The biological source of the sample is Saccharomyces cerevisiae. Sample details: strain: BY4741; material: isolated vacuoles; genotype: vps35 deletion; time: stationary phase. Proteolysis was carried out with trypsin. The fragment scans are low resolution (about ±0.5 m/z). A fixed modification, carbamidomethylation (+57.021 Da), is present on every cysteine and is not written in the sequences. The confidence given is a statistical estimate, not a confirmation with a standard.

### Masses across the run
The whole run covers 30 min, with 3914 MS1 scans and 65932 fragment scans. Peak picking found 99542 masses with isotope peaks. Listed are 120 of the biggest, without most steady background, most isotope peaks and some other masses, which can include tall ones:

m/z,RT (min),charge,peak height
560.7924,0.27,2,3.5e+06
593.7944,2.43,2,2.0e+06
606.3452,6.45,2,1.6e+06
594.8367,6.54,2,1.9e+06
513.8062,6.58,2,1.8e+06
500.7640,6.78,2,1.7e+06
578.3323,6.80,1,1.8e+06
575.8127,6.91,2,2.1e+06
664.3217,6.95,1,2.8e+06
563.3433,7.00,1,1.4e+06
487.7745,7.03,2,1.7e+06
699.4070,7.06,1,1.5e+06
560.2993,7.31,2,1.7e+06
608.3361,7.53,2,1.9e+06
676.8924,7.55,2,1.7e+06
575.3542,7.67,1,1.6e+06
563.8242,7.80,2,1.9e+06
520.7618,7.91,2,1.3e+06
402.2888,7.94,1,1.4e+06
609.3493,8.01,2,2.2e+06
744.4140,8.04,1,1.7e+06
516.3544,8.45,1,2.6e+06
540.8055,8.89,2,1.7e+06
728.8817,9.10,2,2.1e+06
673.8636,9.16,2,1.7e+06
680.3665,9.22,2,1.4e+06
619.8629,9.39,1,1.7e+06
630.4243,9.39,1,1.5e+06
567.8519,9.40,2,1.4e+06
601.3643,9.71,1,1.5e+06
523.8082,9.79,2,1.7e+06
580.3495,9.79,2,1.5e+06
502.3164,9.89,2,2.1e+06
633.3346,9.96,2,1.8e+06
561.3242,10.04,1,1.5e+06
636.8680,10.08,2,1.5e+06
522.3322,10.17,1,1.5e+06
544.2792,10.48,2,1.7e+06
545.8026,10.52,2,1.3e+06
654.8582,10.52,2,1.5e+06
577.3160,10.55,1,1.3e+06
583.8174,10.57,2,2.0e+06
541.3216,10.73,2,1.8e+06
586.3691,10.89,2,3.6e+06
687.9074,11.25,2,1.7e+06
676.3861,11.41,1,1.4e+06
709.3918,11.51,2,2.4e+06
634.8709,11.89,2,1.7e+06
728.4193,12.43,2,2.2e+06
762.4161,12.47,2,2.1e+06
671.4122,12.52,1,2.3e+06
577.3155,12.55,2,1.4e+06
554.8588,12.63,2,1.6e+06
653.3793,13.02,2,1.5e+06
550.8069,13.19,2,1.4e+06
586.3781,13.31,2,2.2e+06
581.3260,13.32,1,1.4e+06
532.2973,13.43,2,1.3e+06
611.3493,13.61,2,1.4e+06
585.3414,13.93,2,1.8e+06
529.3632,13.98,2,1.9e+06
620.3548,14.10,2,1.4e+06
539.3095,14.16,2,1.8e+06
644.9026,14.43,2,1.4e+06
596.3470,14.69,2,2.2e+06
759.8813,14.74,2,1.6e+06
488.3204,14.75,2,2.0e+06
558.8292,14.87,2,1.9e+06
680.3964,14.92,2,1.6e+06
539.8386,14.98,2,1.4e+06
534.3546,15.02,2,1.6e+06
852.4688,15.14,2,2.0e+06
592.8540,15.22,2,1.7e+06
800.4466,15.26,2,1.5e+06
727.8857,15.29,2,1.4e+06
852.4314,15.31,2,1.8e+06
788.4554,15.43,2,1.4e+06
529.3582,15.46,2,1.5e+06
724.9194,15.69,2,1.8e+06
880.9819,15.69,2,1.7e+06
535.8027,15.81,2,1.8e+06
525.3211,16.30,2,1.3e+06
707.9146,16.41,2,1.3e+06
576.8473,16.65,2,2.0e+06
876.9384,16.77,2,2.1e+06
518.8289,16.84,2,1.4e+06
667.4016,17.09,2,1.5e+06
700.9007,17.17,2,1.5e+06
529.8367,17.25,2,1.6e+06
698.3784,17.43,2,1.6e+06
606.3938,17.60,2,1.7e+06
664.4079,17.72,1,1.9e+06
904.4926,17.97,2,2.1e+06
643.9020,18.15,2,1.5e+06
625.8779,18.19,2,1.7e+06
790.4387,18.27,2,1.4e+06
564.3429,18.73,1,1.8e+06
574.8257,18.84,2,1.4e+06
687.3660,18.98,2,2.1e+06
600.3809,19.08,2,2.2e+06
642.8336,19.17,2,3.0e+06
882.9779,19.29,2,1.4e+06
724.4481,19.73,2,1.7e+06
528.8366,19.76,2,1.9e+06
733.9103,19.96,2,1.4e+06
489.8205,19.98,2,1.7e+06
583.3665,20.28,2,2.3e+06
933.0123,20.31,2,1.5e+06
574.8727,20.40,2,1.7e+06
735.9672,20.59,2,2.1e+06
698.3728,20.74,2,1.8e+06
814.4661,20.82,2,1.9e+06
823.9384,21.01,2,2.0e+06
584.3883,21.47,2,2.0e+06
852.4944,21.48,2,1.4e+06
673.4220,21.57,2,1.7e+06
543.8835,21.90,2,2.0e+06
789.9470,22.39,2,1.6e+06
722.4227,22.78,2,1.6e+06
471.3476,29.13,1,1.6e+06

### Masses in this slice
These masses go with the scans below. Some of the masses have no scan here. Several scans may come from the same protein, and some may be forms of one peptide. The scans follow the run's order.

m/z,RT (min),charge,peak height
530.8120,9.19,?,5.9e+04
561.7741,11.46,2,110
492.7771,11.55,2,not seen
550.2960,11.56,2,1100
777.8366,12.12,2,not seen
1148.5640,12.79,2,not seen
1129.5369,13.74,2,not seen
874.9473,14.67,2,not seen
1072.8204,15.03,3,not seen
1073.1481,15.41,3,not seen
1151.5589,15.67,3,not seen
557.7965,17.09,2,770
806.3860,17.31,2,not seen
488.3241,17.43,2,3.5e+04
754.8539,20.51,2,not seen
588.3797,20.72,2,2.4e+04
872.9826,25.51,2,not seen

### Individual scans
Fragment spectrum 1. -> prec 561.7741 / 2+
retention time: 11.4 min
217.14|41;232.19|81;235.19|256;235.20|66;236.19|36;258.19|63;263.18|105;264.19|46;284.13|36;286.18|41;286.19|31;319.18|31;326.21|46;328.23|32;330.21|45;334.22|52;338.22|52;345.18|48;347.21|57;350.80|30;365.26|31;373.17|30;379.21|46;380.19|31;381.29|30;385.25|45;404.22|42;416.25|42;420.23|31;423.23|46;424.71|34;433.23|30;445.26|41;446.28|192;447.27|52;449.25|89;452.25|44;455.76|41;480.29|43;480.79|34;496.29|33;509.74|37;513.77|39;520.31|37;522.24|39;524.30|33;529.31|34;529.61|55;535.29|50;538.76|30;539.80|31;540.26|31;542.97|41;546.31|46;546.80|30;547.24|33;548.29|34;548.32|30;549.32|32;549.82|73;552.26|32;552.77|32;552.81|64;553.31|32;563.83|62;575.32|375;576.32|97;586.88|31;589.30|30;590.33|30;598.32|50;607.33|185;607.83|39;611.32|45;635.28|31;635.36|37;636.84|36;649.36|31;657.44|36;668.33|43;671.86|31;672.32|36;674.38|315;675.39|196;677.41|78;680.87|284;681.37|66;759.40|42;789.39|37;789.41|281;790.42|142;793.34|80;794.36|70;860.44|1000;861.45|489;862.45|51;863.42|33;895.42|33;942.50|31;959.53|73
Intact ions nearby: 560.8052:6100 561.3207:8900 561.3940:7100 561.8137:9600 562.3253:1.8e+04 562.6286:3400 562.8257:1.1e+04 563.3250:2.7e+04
Best candidate: YVADVEVDGR, 0.99
Source protein: GTP-binding protein RHO1 (RHO1, P06780)
Marked peaks: y2 232.19, y3 347.21, y4 446.28, y5 575.32, y6 674.38, y7 789.41, y8 860.44, y9 959.53, b2 263.18, b3 334.22, b4 449.25, b5 548.29, b6 677.41, y3-NH3 330.21, y9-NH3 942.50, a2 235.19, y4 iso1 447.27, y5 iso1 576.32, y7 iso1 790.42, y8 iso1 861.45

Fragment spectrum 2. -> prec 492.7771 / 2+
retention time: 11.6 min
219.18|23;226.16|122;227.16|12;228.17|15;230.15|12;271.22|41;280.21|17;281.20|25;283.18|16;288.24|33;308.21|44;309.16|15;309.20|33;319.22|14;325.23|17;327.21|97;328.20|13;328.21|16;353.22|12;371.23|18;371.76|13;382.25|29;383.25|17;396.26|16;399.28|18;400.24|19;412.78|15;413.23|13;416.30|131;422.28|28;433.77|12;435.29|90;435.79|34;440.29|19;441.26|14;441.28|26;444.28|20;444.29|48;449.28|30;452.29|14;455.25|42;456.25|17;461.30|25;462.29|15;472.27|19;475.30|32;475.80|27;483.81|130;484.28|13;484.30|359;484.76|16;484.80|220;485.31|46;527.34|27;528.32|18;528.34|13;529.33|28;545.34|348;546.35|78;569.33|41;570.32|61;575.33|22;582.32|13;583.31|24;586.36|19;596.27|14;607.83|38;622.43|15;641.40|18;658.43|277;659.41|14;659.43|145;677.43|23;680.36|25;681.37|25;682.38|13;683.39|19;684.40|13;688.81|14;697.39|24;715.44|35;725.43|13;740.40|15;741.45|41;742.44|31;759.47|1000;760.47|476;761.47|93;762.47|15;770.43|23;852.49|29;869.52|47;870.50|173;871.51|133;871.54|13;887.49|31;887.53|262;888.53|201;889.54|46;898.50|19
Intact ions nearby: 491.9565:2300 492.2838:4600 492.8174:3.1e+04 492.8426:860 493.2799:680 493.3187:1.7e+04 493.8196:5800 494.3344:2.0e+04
Best candidate: PQTIEQLR, 0.99
Source protein: GTP-binding protein RHO1 (RHO1, P06780)
Marked peaks: y2 288.24, y3 416.30, y4 545.34, y5 658.43, y6 759.47, y7 887.53, y7++ 444.29, b2 226.16, b3 327.21, b5 569.33, b6 697.39, y2-NH3 271.22, y4-H2O 527.34, y6-H2O 741.45, y7-H2O 869.52, y7-NH3 870.50, y7-H2O++ 435.29, b4-H2O 422.28, b6-NH3 680.36, parent-H2O++ 483.81, y4 iso1 546.35, y5 iso1 659.41, y6 iso1 760.47

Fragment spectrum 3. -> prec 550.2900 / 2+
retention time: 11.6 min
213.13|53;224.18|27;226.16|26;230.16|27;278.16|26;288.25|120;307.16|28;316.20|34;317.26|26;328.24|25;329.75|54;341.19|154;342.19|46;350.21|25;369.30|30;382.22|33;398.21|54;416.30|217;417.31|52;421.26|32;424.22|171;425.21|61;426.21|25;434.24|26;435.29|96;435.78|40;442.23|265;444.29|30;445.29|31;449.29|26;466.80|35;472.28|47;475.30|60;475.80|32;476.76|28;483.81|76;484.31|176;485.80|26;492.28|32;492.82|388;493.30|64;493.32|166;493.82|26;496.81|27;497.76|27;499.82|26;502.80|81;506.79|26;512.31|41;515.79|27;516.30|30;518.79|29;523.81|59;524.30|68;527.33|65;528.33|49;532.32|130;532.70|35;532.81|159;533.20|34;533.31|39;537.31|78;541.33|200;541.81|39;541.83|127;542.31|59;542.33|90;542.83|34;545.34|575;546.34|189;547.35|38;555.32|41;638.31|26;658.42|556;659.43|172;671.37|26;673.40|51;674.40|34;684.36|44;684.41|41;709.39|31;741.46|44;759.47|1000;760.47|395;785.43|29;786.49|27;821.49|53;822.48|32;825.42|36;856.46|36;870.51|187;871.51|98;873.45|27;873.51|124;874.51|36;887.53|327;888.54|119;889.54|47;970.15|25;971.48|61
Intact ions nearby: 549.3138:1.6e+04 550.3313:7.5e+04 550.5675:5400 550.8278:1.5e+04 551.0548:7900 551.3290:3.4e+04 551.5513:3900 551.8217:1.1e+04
Compared with scan 2, the neutral mass is about 115.03 Da heavier. Recurring here: scan 2's y2, y3, y4, y5, y6 and y7. Shifted by that mass: that scan's b2 to 341.19 (b3 here), b3 to 442.23 (b4 here), b5 to 684.36 (b6 here).
Best candidate: DPQTIEQLR, 0.99
Source protein: GTP-binding protein RHO1 (RHO1, P06780)
Marked peaks: y2 288.25, y3 416.30, y4 545.34, y5 658.42, y6 759.47, y7 887.53, y8++ 492.82, b2 213.13, b3 341.19, b4 442.23, b5 555.32, b6 684.36, y6-H2O 741.46, y7-NH3 870.51, y7-H2O++ 435.29, b4-H2O 424.22, b5-H2O 537.31, parent-H2O++ 541.33, y3 iso1 417.31, y4 iso1 546.34, y5 iso1 659.43, y6 iso1 760.47, y7-NH3 iso1 871.51, y7 iso1 888.54

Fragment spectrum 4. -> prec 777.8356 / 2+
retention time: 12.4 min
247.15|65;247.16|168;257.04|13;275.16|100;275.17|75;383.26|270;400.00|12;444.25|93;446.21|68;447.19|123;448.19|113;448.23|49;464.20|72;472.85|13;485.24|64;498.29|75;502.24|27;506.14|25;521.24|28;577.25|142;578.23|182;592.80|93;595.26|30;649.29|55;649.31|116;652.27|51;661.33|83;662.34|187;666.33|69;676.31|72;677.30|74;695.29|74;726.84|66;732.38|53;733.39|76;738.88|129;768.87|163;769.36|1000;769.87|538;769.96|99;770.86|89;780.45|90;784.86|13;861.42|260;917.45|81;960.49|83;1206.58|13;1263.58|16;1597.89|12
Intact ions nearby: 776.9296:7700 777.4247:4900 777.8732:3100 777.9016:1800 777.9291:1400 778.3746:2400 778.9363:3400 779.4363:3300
Best candidate: QYGDMVEAYDHAR, 0.99
Source protein: Small ribosomal subunit protein mS23 (RSM25, P40496)
Marked peaks: y3 383.26, y4 498.29, y5 661.33, y6 732.38, y7 861.42, y8 960.49, y10 1206.58, y11 1263.58, b4 464.20, b5 595.26, b2-NH3 275.16, b4-H2O 446.21, b4-NH3 447.19, b5-H2O 577.25, b5-NH3 578.23, b6-H2O 676.31, b6-NH3 677.30, a6 666.33, parent-H2O++ 768.87

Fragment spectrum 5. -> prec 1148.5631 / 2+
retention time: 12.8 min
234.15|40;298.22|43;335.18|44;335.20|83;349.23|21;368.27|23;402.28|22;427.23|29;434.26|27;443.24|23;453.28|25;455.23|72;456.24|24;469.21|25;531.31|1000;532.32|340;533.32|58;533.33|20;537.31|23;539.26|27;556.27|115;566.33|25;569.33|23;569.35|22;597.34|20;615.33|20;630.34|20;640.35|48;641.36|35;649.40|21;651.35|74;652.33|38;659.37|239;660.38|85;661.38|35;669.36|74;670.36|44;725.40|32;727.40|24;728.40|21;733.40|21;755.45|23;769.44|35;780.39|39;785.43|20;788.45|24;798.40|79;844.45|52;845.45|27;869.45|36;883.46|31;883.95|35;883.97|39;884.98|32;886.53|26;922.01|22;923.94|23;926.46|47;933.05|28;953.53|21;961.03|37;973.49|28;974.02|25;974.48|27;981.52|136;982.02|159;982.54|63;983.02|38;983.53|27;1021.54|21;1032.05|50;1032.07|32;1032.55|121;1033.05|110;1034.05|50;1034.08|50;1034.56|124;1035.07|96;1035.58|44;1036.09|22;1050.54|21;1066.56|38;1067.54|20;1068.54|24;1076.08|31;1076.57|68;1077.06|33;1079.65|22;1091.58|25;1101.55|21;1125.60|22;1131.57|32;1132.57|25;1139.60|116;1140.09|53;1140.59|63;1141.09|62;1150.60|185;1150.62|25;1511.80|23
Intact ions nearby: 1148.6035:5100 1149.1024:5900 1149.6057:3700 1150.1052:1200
Best candidate: NDPQTIEQLRQEGQQPVTSQ, 0.99
Source protein: GTP-binding protein RHO1 (RHO1, P06780)
Marked peaks: y2 234.15, y3 335.20, y4 434.26, y5 531.31, y6 659.37, y8 844.45, y9 973.49, y10 1101.55, b4 455.23, b5 556.27, b6 669.36, b7 798.40, b8 926.46, b17++ 981.52, y7-H2O 769.44, b5-NH3 539.26, b6-H2O 651.35, b7-H2O 780.39, b9-H2O 1021.54, a4 427.23, parent-H2O++ 1139.60, b4 iso1 456.24, y5 iso1 532.32, y6 iso1 660.38, y8 iso1 845.45

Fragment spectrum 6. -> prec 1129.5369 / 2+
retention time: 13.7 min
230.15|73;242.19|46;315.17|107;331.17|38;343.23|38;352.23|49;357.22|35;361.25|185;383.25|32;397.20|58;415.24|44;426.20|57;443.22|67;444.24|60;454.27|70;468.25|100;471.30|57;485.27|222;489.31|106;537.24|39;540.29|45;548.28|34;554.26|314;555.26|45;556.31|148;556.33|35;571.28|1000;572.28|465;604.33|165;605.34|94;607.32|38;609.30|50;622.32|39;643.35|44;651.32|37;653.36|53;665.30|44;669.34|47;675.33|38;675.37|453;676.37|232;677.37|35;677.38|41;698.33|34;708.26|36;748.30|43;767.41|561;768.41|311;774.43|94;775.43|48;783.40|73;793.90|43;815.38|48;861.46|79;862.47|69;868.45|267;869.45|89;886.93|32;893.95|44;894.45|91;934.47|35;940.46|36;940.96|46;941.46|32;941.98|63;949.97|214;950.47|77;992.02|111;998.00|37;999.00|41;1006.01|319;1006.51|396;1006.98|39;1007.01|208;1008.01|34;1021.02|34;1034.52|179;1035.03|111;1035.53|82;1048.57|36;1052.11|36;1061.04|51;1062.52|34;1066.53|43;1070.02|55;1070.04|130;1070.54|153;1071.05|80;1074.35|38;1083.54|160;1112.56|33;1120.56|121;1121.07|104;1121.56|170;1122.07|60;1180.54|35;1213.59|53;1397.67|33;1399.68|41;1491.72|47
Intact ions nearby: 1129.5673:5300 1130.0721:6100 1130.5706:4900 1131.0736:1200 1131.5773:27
Best candidate: QEGQQPVTSQEGQSVADQIGAT, 0.90
Source protein: GTP-binding protein RHO1 (RHO1, P06780)
Marked peaks: y4 361.25, y5 489.31, y6 604.33, y7 675.37, y8 774.43, y9 861.46, y15 1491.72, b3 315.17, b4 443.22, b5 571.28, b7 767.41, b8 868.45, b10 1083.54, b13 1397.67, y4-H2O 343.23, y5-H2O 471.30, b4-NH3 426.20, b5-NH3 554.26, b6-NH3 651.32, b10-NH3 1066.53, a4 415.24, parent-H2O++ 1120.56, b5-NH3 iso1 555.26, b5 iso1 572.28, y7 iso1 676.37, b7 iso1 768.41, y8 iso1 775.43, b8 iso1 869.45

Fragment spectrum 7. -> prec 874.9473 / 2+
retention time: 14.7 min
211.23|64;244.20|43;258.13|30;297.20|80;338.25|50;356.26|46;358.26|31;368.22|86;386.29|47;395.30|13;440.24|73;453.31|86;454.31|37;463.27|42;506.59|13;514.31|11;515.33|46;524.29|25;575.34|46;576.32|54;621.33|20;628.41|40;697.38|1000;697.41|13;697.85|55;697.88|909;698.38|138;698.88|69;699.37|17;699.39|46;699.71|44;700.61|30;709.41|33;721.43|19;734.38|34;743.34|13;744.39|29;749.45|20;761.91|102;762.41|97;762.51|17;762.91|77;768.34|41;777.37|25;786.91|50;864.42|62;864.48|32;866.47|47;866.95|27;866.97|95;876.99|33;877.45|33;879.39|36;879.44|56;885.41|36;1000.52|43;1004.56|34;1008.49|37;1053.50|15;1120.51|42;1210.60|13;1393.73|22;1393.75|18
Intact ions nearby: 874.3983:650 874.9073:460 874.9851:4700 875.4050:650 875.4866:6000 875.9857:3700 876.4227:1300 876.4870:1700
Best candidate: IIEPPAQDPCLEAAPK, 0.99
Source protein: Probable ferric reductase transmembrane component 8 (FRE8, Q12209)
Marked peaks: y2 244.20, y4 386.29, y5 515.33, y6 628.41, y8 885.41, y9 1000.52, y13 1393.73, y13++ 697.38, y14++ 761.91, b3 356.26, b4 453.31, b6 621.33, b7 749.45, b8 864.42, y3-H2O 297.20, y4-H2O 368.22, b3-H2O 338.25, a7 721.43

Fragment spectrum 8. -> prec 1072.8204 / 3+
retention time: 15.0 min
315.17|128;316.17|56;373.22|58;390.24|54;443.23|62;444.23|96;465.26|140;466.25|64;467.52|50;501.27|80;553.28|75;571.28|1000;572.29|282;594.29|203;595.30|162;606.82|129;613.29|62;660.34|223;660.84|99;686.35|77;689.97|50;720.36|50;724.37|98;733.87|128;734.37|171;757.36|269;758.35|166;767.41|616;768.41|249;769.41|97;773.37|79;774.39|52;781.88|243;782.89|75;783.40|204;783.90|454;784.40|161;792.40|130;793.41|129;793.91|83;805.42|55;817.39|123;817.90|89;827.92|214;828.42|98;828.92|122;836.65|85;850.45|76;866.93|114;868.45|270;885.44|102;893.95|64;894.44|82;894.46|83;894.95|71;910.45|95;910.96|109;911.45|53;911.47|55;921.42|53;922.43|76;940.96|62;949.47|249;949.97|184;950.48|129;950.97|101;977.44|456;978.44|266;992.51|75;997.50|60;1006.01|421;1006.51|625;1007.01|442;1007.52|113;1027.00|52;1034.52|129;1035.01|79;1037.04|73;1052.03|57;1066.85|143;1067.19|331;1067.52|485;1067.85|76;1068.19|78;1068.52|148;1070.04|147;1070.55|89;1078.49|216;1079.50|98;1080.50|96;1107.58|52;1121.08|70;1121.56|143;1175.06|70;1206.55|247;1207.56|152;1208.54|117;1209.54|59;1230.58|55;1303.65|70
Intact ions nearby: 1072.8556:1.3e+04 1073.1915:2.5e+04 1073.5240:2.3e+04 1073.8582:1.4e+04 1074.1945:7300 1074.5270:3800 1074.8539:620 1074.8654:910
Compared with scan 6, this peptide measures about 958.38 Da heavier. Shared peaks include that scan's b3, b4, b5, b7 and b8.
Best candidate: QEGQQPVTSQEGQSVADQIGATGYYECSAK, 0.99
Source protein: GTP-binding protein RHO1 (RHO1, P06780)
Marked peaks: y4 465.26, y5 594.29, y6 757.36, y8 977.44, y9 1078.49, y11 1206.55, y12++ 660.34, y13++ 724.37, y14++ 781.88, y15++ 817.39, y16++ 866.93, y17++ 910.45, y20++ 1067.52, y22++ 1175.06, b3 315.17, b4 443.23, b5 571.28, b7 767.41, b8 868.45, b15++ 792.40, b16++ 827.92, b17++ 885.44, b18++ 949.47, b19++ 1006.01, b20++ 1034.52, b21++ 1070.04, b24++ 1230.58, b5-H2O 553.28, b8-H2O 850.45, b15-H2O++ 783.40, parent-H2O+++ 1067.19, b5 iso1 572.29, y6 iso1 758.35, b7 iso1 768.41, y8 iso1 978.44, y9 iso1 1079.50, y11 iso1 1207.56

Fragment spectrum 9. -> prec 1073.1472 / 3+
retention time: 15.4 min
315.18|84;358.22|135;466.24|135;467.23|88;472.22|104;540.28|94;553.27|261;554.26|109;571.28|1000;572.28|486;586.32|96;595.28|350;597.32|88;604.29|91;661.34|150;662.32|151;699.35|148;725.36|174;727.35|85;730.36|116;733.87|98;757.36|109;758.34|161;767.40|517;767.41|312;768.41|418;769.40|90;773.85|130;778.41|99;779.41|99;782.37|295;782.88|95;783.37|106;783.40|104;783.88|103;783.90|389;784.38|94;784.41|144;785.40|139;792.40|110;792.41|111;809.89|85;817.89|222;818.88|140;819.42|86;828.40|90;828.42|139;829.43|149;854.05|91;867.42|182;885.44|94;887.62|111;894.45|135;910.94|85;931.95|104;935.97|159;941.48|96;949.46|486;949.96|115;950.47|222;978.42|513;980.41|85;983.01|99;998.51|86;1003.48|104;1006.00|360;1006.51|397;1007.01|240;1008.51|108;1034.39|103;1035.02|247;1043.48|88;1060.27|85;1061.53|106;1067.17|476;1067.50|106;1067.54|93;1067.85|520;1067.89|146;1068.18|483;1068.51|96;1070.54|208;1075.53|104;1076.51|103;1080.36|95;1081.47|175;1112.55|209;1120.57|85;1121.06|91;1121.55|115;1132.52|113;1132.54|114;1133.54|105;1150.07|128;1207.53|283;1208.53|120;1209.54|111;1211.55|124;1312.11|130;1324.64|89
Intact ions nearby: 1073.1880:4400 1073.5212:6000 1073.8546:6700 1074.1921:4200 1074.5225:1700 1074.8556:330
Best candidate: none found

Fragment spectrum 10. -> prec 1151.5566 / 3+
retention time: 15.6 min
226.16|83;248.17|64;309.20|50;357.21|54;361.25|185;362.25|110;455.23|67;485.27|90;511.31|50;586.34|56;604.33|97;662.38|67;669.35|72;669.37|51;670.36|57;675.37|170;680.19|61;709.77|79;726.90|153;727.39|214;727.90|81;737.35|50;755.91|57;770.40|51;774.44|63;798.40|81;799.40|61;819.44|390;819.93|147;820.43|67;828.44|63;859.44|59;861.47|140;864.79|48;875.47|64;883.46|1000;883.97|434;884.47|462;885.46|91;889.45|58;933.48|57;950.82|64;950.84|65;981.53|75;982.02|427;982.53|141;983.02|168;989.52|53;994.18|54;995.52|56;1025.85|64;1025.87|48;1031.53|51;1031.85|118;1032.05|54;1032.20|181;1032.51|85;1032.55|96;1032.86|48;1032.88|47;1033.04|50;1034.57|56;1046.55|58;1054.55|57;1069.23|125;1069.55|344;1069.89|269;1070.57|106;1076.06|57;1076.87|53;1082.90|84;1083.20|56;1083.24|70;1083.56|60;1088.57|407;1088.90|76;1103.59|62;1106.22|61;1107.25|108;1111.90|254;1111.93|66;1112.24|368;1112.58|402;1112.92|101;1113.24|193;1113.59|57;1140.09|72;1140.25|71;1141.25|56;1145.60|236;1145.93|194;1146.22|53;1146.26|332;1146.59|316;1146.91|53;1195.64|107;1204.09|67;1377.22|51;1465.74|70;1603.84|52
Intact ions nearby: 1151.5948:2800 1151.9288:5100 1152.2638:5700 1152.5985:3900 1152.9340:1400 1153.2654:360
Compared with scan 5, the neutral mass is about 1156.54 Da heavier. Recurring here: scan 5's b4, b6, b7 and b17++.
Best candidate: NDPQTIEQLRQEGQQPVTSQEGQSVADQIGAT, 0.99
Source protein: GTP-binding protein RHO1 (RHO1, P06780)
Marked peaks: y3 248.17, y4 361.25, y6 604.33, y7 675.37, y8 774.44, y9 861.47, y10 989.52, y11 1046.55, b4 455.23, b6 669.35, b7 798.40, b10 1195.64, b11++ 662.38, b12++ 726.90, b14++ 819.44, b15++ 883.46, b17++ 981.53, b18++ 1032.20, b21++ 1204.09, y6-H2O 586.34, b3-H2O 309.20, parent-H2O+++ 1145.60

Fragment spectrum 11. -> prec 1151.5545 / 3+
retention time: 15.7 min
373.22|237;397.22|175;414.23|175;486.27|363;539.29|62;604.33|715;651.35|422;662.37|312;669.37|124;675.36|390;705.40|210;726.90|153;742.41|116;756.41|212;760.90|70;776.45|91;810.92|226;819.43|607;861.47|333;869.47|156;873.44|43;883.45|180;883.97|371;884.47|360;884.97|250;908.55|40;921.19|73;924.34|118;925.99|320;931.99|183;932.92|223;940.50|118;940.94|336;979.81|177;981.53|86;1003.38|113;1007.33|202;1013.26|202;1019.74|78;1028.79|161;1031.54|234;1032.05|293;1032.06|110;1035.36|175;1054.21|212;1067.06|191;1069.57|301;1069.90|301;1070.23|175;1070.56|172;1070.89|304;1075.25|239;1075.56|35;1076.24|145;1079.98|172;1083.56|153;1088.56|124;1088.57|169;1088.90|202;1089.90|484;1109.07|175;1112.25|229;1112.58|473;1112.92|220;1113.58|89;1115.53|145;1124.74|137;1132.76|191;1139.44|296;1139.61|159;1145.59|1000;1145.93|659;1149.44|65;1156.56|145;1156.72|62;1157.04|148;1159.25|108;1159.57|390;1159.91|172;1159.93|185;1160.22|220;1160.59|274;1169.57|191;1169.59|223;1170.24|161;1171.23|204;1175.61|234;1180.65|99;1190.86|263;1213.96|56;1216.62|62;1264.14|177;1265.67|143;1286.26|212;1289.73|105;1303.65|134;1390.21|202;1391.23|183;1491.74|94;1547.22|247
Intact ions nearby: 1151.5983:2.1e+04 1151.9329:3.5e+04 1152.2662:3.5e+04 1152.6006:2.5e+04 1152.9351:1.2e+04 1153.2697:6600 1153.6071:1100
Same precursor as scan 10 and at about the same time. Shared peaks include scan 10's b12++, b14++, b15++, b17++, b18++, y6, y7 and y9.
Best candidate: NDPQTIEQLRQEGQQPVTSQEGQSVADQIGAT, 0.90
Source protein: GTP-binding protein RHO1 (RHO1, P06780)
Marked peaks: y6 604.33, y7 675.36, y9 861.47, y12 1175.61, y13 1303.65, y15 1491.74, y24++ 1264.14, b6 669.37, b11++ 662.37, b12++ 726.90, b14++ 819.43, b15++ 883.45, b16++ 931.99, b17++ 981.53, b18++ 1032.05, b19++ 1075.56, b20++ 1139.44, b28++ 1547.22, y8-H2O 756.41, b5-NH3 539.29, b6-H2O 651.35, parent-H2O+++ 1145.59

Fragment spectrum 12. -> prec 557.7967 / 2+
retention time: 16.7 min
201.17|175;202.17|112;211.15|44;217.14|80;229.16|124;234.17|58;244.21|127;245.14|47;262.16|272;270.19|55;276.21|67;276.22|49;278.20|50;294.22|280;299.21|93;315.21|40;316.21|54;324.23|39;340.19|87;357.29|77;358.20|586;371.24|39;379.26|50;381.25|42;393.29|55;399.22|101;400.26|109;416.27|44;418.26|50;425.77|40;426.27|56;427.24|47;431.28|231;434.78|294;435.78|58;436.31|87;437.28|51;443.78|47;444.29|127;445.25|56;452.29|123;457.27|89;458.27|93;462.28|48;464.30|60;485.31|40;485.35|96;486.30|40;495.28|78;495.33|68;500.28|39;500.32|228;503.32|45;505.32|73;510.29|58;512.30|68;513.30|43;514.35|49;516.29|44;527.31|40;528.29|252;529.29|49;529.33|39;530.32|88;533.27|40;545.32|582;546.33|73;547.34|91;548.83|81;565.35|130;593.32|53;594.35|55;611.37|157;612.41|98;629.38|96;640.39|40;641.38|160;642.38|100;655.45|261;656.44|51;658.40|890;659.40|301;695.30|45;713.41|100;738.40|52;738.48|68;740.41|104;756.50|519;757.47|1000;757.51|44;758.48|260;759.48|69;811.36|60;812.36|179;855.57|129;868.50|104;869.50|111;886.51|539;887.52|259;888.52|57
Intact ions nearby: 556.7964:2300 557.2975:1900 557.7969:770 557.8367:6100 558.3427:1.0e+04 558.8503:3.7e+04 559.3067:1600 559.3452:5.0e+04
Best candidate: DLEVLNHFK, 0.99
Source protein: Probable ferric reductase transmembrane component 8 (FRE8, Q12209)
Marked peaks: y2 294.22, y3 431.28, y4 545.32, y5 658.40, y6 757.47, y7 886.51, y8++ 500.32, b2 229.16, b3 358.20, b4 457.27, y2-H2O 276.21, y4-NH3 528.29, y5-NH3 641.38, y6-NH3 740.41, y7-H2O 868.50, y7-NH3 869.50, b2-H2O 211.15, b3-H2O 340.19, a2 201.17, parent-H2O++ 548.83, y4-NH3 iso1 529.29, y4 iso1 546.33, y5 iso1 659.40, y7 iso1 887.52

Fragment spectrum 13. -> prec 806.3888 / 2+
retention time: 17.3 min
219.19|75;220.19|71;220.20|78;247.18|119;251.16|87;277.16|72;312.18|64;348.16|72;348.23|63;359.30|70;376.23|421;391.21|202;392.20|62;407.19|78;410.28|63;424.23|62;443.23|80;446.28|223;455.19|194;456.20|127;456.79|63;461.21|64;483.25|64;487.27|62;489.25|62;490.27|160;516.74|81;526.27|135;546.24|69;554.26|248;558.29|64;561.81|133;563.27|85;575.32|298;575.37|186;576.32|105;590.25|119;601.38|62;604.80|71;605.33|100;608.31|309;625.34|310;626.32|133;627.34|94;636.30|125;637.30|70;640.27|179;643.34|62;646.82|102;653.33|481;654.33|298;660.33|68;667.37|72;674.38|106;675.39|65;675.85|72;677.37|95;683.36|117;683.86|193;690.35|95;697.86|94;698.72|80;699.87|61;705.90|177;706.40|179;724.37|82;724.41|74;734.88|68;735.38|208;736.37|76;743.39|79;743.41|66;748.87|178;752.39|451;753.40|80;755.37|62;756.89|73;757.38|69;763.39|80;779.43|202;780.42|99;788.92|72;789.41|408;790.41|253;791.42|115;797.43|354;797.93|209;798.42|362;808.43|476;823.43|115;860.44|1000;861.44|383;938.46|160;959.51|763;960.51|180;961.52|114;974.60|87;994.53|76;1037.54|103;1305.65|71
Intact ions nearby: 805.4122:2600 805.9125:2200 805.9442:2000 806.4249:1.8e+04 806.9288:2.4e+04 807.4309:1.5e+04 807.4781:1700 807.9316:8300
Compared with scan 1, this peptide measures about 489.23 Da heavier. Recurring here: that scan's y4, y5, y6, y7, y8 and y9. Shifted by that mass: scan 1's b2 to 752.39 (b6 here), b3 to 823.43 (b7 here), b4 to 938.46 (b8 here), b5 to 1037.54 (b9 here).
Best candidate: VFENYVADVEVDGR, 0.99
Source protein: GTP-binding protein RHO1 (RHO1, P06780)
Marked peaks: y4 446.28, y5 575.32, y6 674.38, y7 789.41, y8 860.44, y9 959.51, y10++ 561.81, y12++ 683.36, y13++ 756.89, b2 247.18, b3 376.23, b4 490.27, b5 653.33, b6 752.39, b7 823.43, b8 938.46, b9 1037.54, y5-NH3 558.29, b5-NH3 636.30, b6-NH3 735.38, a2 219.19, a3 348.16, a5 625.34, a6 724.37, parent-H2O++ 797.43, b6-NH3 iso1 736.37, b6 iso1 753.40, y7 iso1 790.41, y8 iso1 861.44, y9 iso1 960.51

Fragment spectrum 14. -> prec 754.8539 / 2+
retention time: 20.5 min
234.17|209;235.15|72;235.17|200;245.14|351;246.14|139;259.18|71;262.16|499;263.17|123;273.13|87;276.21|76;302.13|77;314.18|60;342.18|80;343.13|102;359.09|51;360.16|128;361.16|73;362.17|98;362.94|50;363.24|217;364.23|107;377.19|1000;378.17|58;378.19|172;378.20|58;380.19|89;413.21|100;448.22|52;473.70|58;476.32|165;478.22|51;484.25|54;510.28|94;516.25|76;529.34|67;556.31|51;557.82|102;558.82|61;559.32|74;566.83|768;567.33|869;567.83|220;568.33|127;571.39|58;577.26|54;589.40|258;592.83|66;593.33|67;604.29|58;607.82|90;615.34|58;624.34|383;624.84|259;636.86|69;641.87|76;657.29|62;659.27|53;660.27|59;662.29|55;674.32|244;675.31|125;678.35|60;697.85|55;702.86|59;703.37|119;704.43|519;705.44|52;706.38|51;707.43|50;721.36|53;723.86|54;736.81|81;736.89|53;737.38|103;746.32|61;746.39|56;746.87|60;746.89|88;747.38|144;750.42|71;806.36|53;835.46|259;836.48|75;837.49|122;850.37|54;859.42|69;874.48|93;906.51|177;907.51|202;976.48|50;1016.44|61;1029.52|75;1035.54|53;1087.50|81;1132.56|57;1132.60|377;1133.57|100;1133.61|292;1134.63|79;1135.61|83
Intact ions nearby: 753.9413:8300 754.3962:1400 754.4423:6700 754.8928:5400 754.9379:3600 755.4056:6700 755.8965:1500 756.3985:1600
Best candidate: NFDPEAMDLLSTR, 0.99
Source protein: Vacuole membrane protein HFL1 (HFL1, P36142)
Marked peaks: y2 276.21, y3 363.24, y4 476.32, y5 589.40, y6 704.43, y7 835.46, y8 906.51, y9 1035.54, y10 1132.60, y10++ 566.83, y11++ 624.34, y12++ 697.85, b2 262.16, b3 377.19, b6 674.32, y2-NH3 259.18, y5-H2O 571.39, b2-NH3 245.14, b3-H2O 359.09, b3-NH3 360.16, b6-NH3 657.29, b9-NH3 1016.44, a2 234.17, b3 iso1 378.17, b6 iso1 675.31, y6 iso1 705.44, y7 iso1 836.48, y10 iso1 1133.57

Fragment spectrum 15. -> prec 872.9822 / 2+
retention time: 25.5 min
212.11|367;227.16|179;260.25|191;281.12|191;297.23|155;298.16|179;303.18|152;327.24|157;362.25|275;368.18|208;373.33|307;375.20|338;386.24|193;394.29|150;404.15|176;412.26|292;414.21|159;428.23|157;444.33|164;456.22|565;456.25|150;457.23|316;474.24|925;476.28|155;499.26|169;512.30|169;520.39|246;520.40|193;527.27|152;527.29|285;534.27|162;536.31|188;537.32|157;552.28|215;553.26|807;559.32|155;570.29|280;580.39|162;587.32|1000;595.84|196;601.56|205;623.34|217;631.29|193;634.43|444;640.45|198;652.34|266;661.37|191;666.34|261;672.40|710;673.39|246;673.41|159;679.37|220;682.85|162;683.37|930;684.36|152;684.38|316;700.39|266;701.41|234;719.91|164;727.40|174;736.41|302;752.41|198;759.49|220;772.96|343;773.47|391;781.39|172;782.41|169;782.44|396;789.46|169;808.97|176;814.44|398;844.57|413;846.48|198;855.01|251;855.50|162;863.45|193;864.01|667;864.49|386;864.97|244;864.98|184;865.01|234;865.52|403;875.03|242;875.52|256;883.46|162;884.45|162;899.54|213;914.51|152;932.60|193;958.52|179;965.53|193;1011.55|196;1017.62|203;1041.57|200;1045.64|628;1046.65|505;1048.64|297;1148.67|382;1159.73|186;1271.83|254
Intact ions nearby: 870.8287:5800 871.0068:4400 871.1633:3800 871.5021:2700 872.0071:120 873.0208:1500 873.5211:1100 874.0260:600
Best candidate: NNSSALINSPLNFLIK, 0.99
Source protein: Probable ferric reductase transmembrane component 8 (FRE8, Q12209)
Marked peaks: y2 260.25, y3 373.33, y4 520.39, y5 634.43, y7 844.57, y9 1045.64, y11 1271.83, b5 474.24, b6 587.32, b7 700.39, b8 814.44, b2-NH3 212.11, b3-H2O 298.16, b4-NH3 386.24, b5-H2O 456.22, b6-NH3 570.29, b7-NH3 683.37, b9-H2O 883.46, b9-NH3 884.45, a4 375.20, a6 559.32, a7 or y12++ 672.40, parent-H2O++ 864.01, b7-NH3 iso1 684.36, y9 iso1 1046.65

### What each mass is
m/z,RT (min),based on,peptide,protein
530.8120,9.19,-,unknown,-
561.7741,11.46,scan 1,YVADVEVDGR,RHO1
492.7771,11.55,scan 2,PQTIEQLR,RHO1
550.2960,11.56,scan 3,DPQTIEQLR,RHO1
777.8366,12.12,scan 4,QYGDMVEAYDHAR,RSM25
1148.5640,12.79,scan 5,NDPQTIEQLRQEGQQPVTSQ,RHO1
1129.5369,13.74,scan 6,QEGQQPVTSQEGQSVADQIGAT,RHO1
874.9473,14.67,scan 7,IIEPPAQDPCLEAAPK,FRE8
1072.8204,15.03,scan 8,QEGQQPVTSQEGQSVADQIGATGYYECSAK,RHO1
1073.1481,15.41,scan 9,unknown,-
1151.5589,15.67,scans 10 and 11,NDPQTIEQLRQEGQQPVTSQEGQSVADQIGAT,RHO1
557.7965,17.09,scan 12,DLEVLNHFK,FRE8
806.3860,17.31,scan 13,VFENYVADVEVDGR,RHO1
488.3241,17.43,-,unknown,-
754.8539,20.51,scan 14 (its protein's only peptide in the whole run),NFDPEAMDLLSTR,HFL1 (rests on one peptide)
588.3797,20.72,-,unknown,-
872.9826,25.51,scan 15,NNSSALINSPLNFLIK,FRE8

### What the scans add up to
- Scans 1, 2, 3, 5, 6, 8, 10, 11 and 13: 8 peptides of GTP-binding protein RHO1 (RHO1, P06780). These scans cover residues 43-56 and 128-167 of its 209 residues.
- Scans 7, 12 and 15: 3 peptides of Probable ferric reductase transmembrane component 8 (FRE8, Q12209). These scans cover residues 383-398, 439-447 and 583-598 of its 686 residues.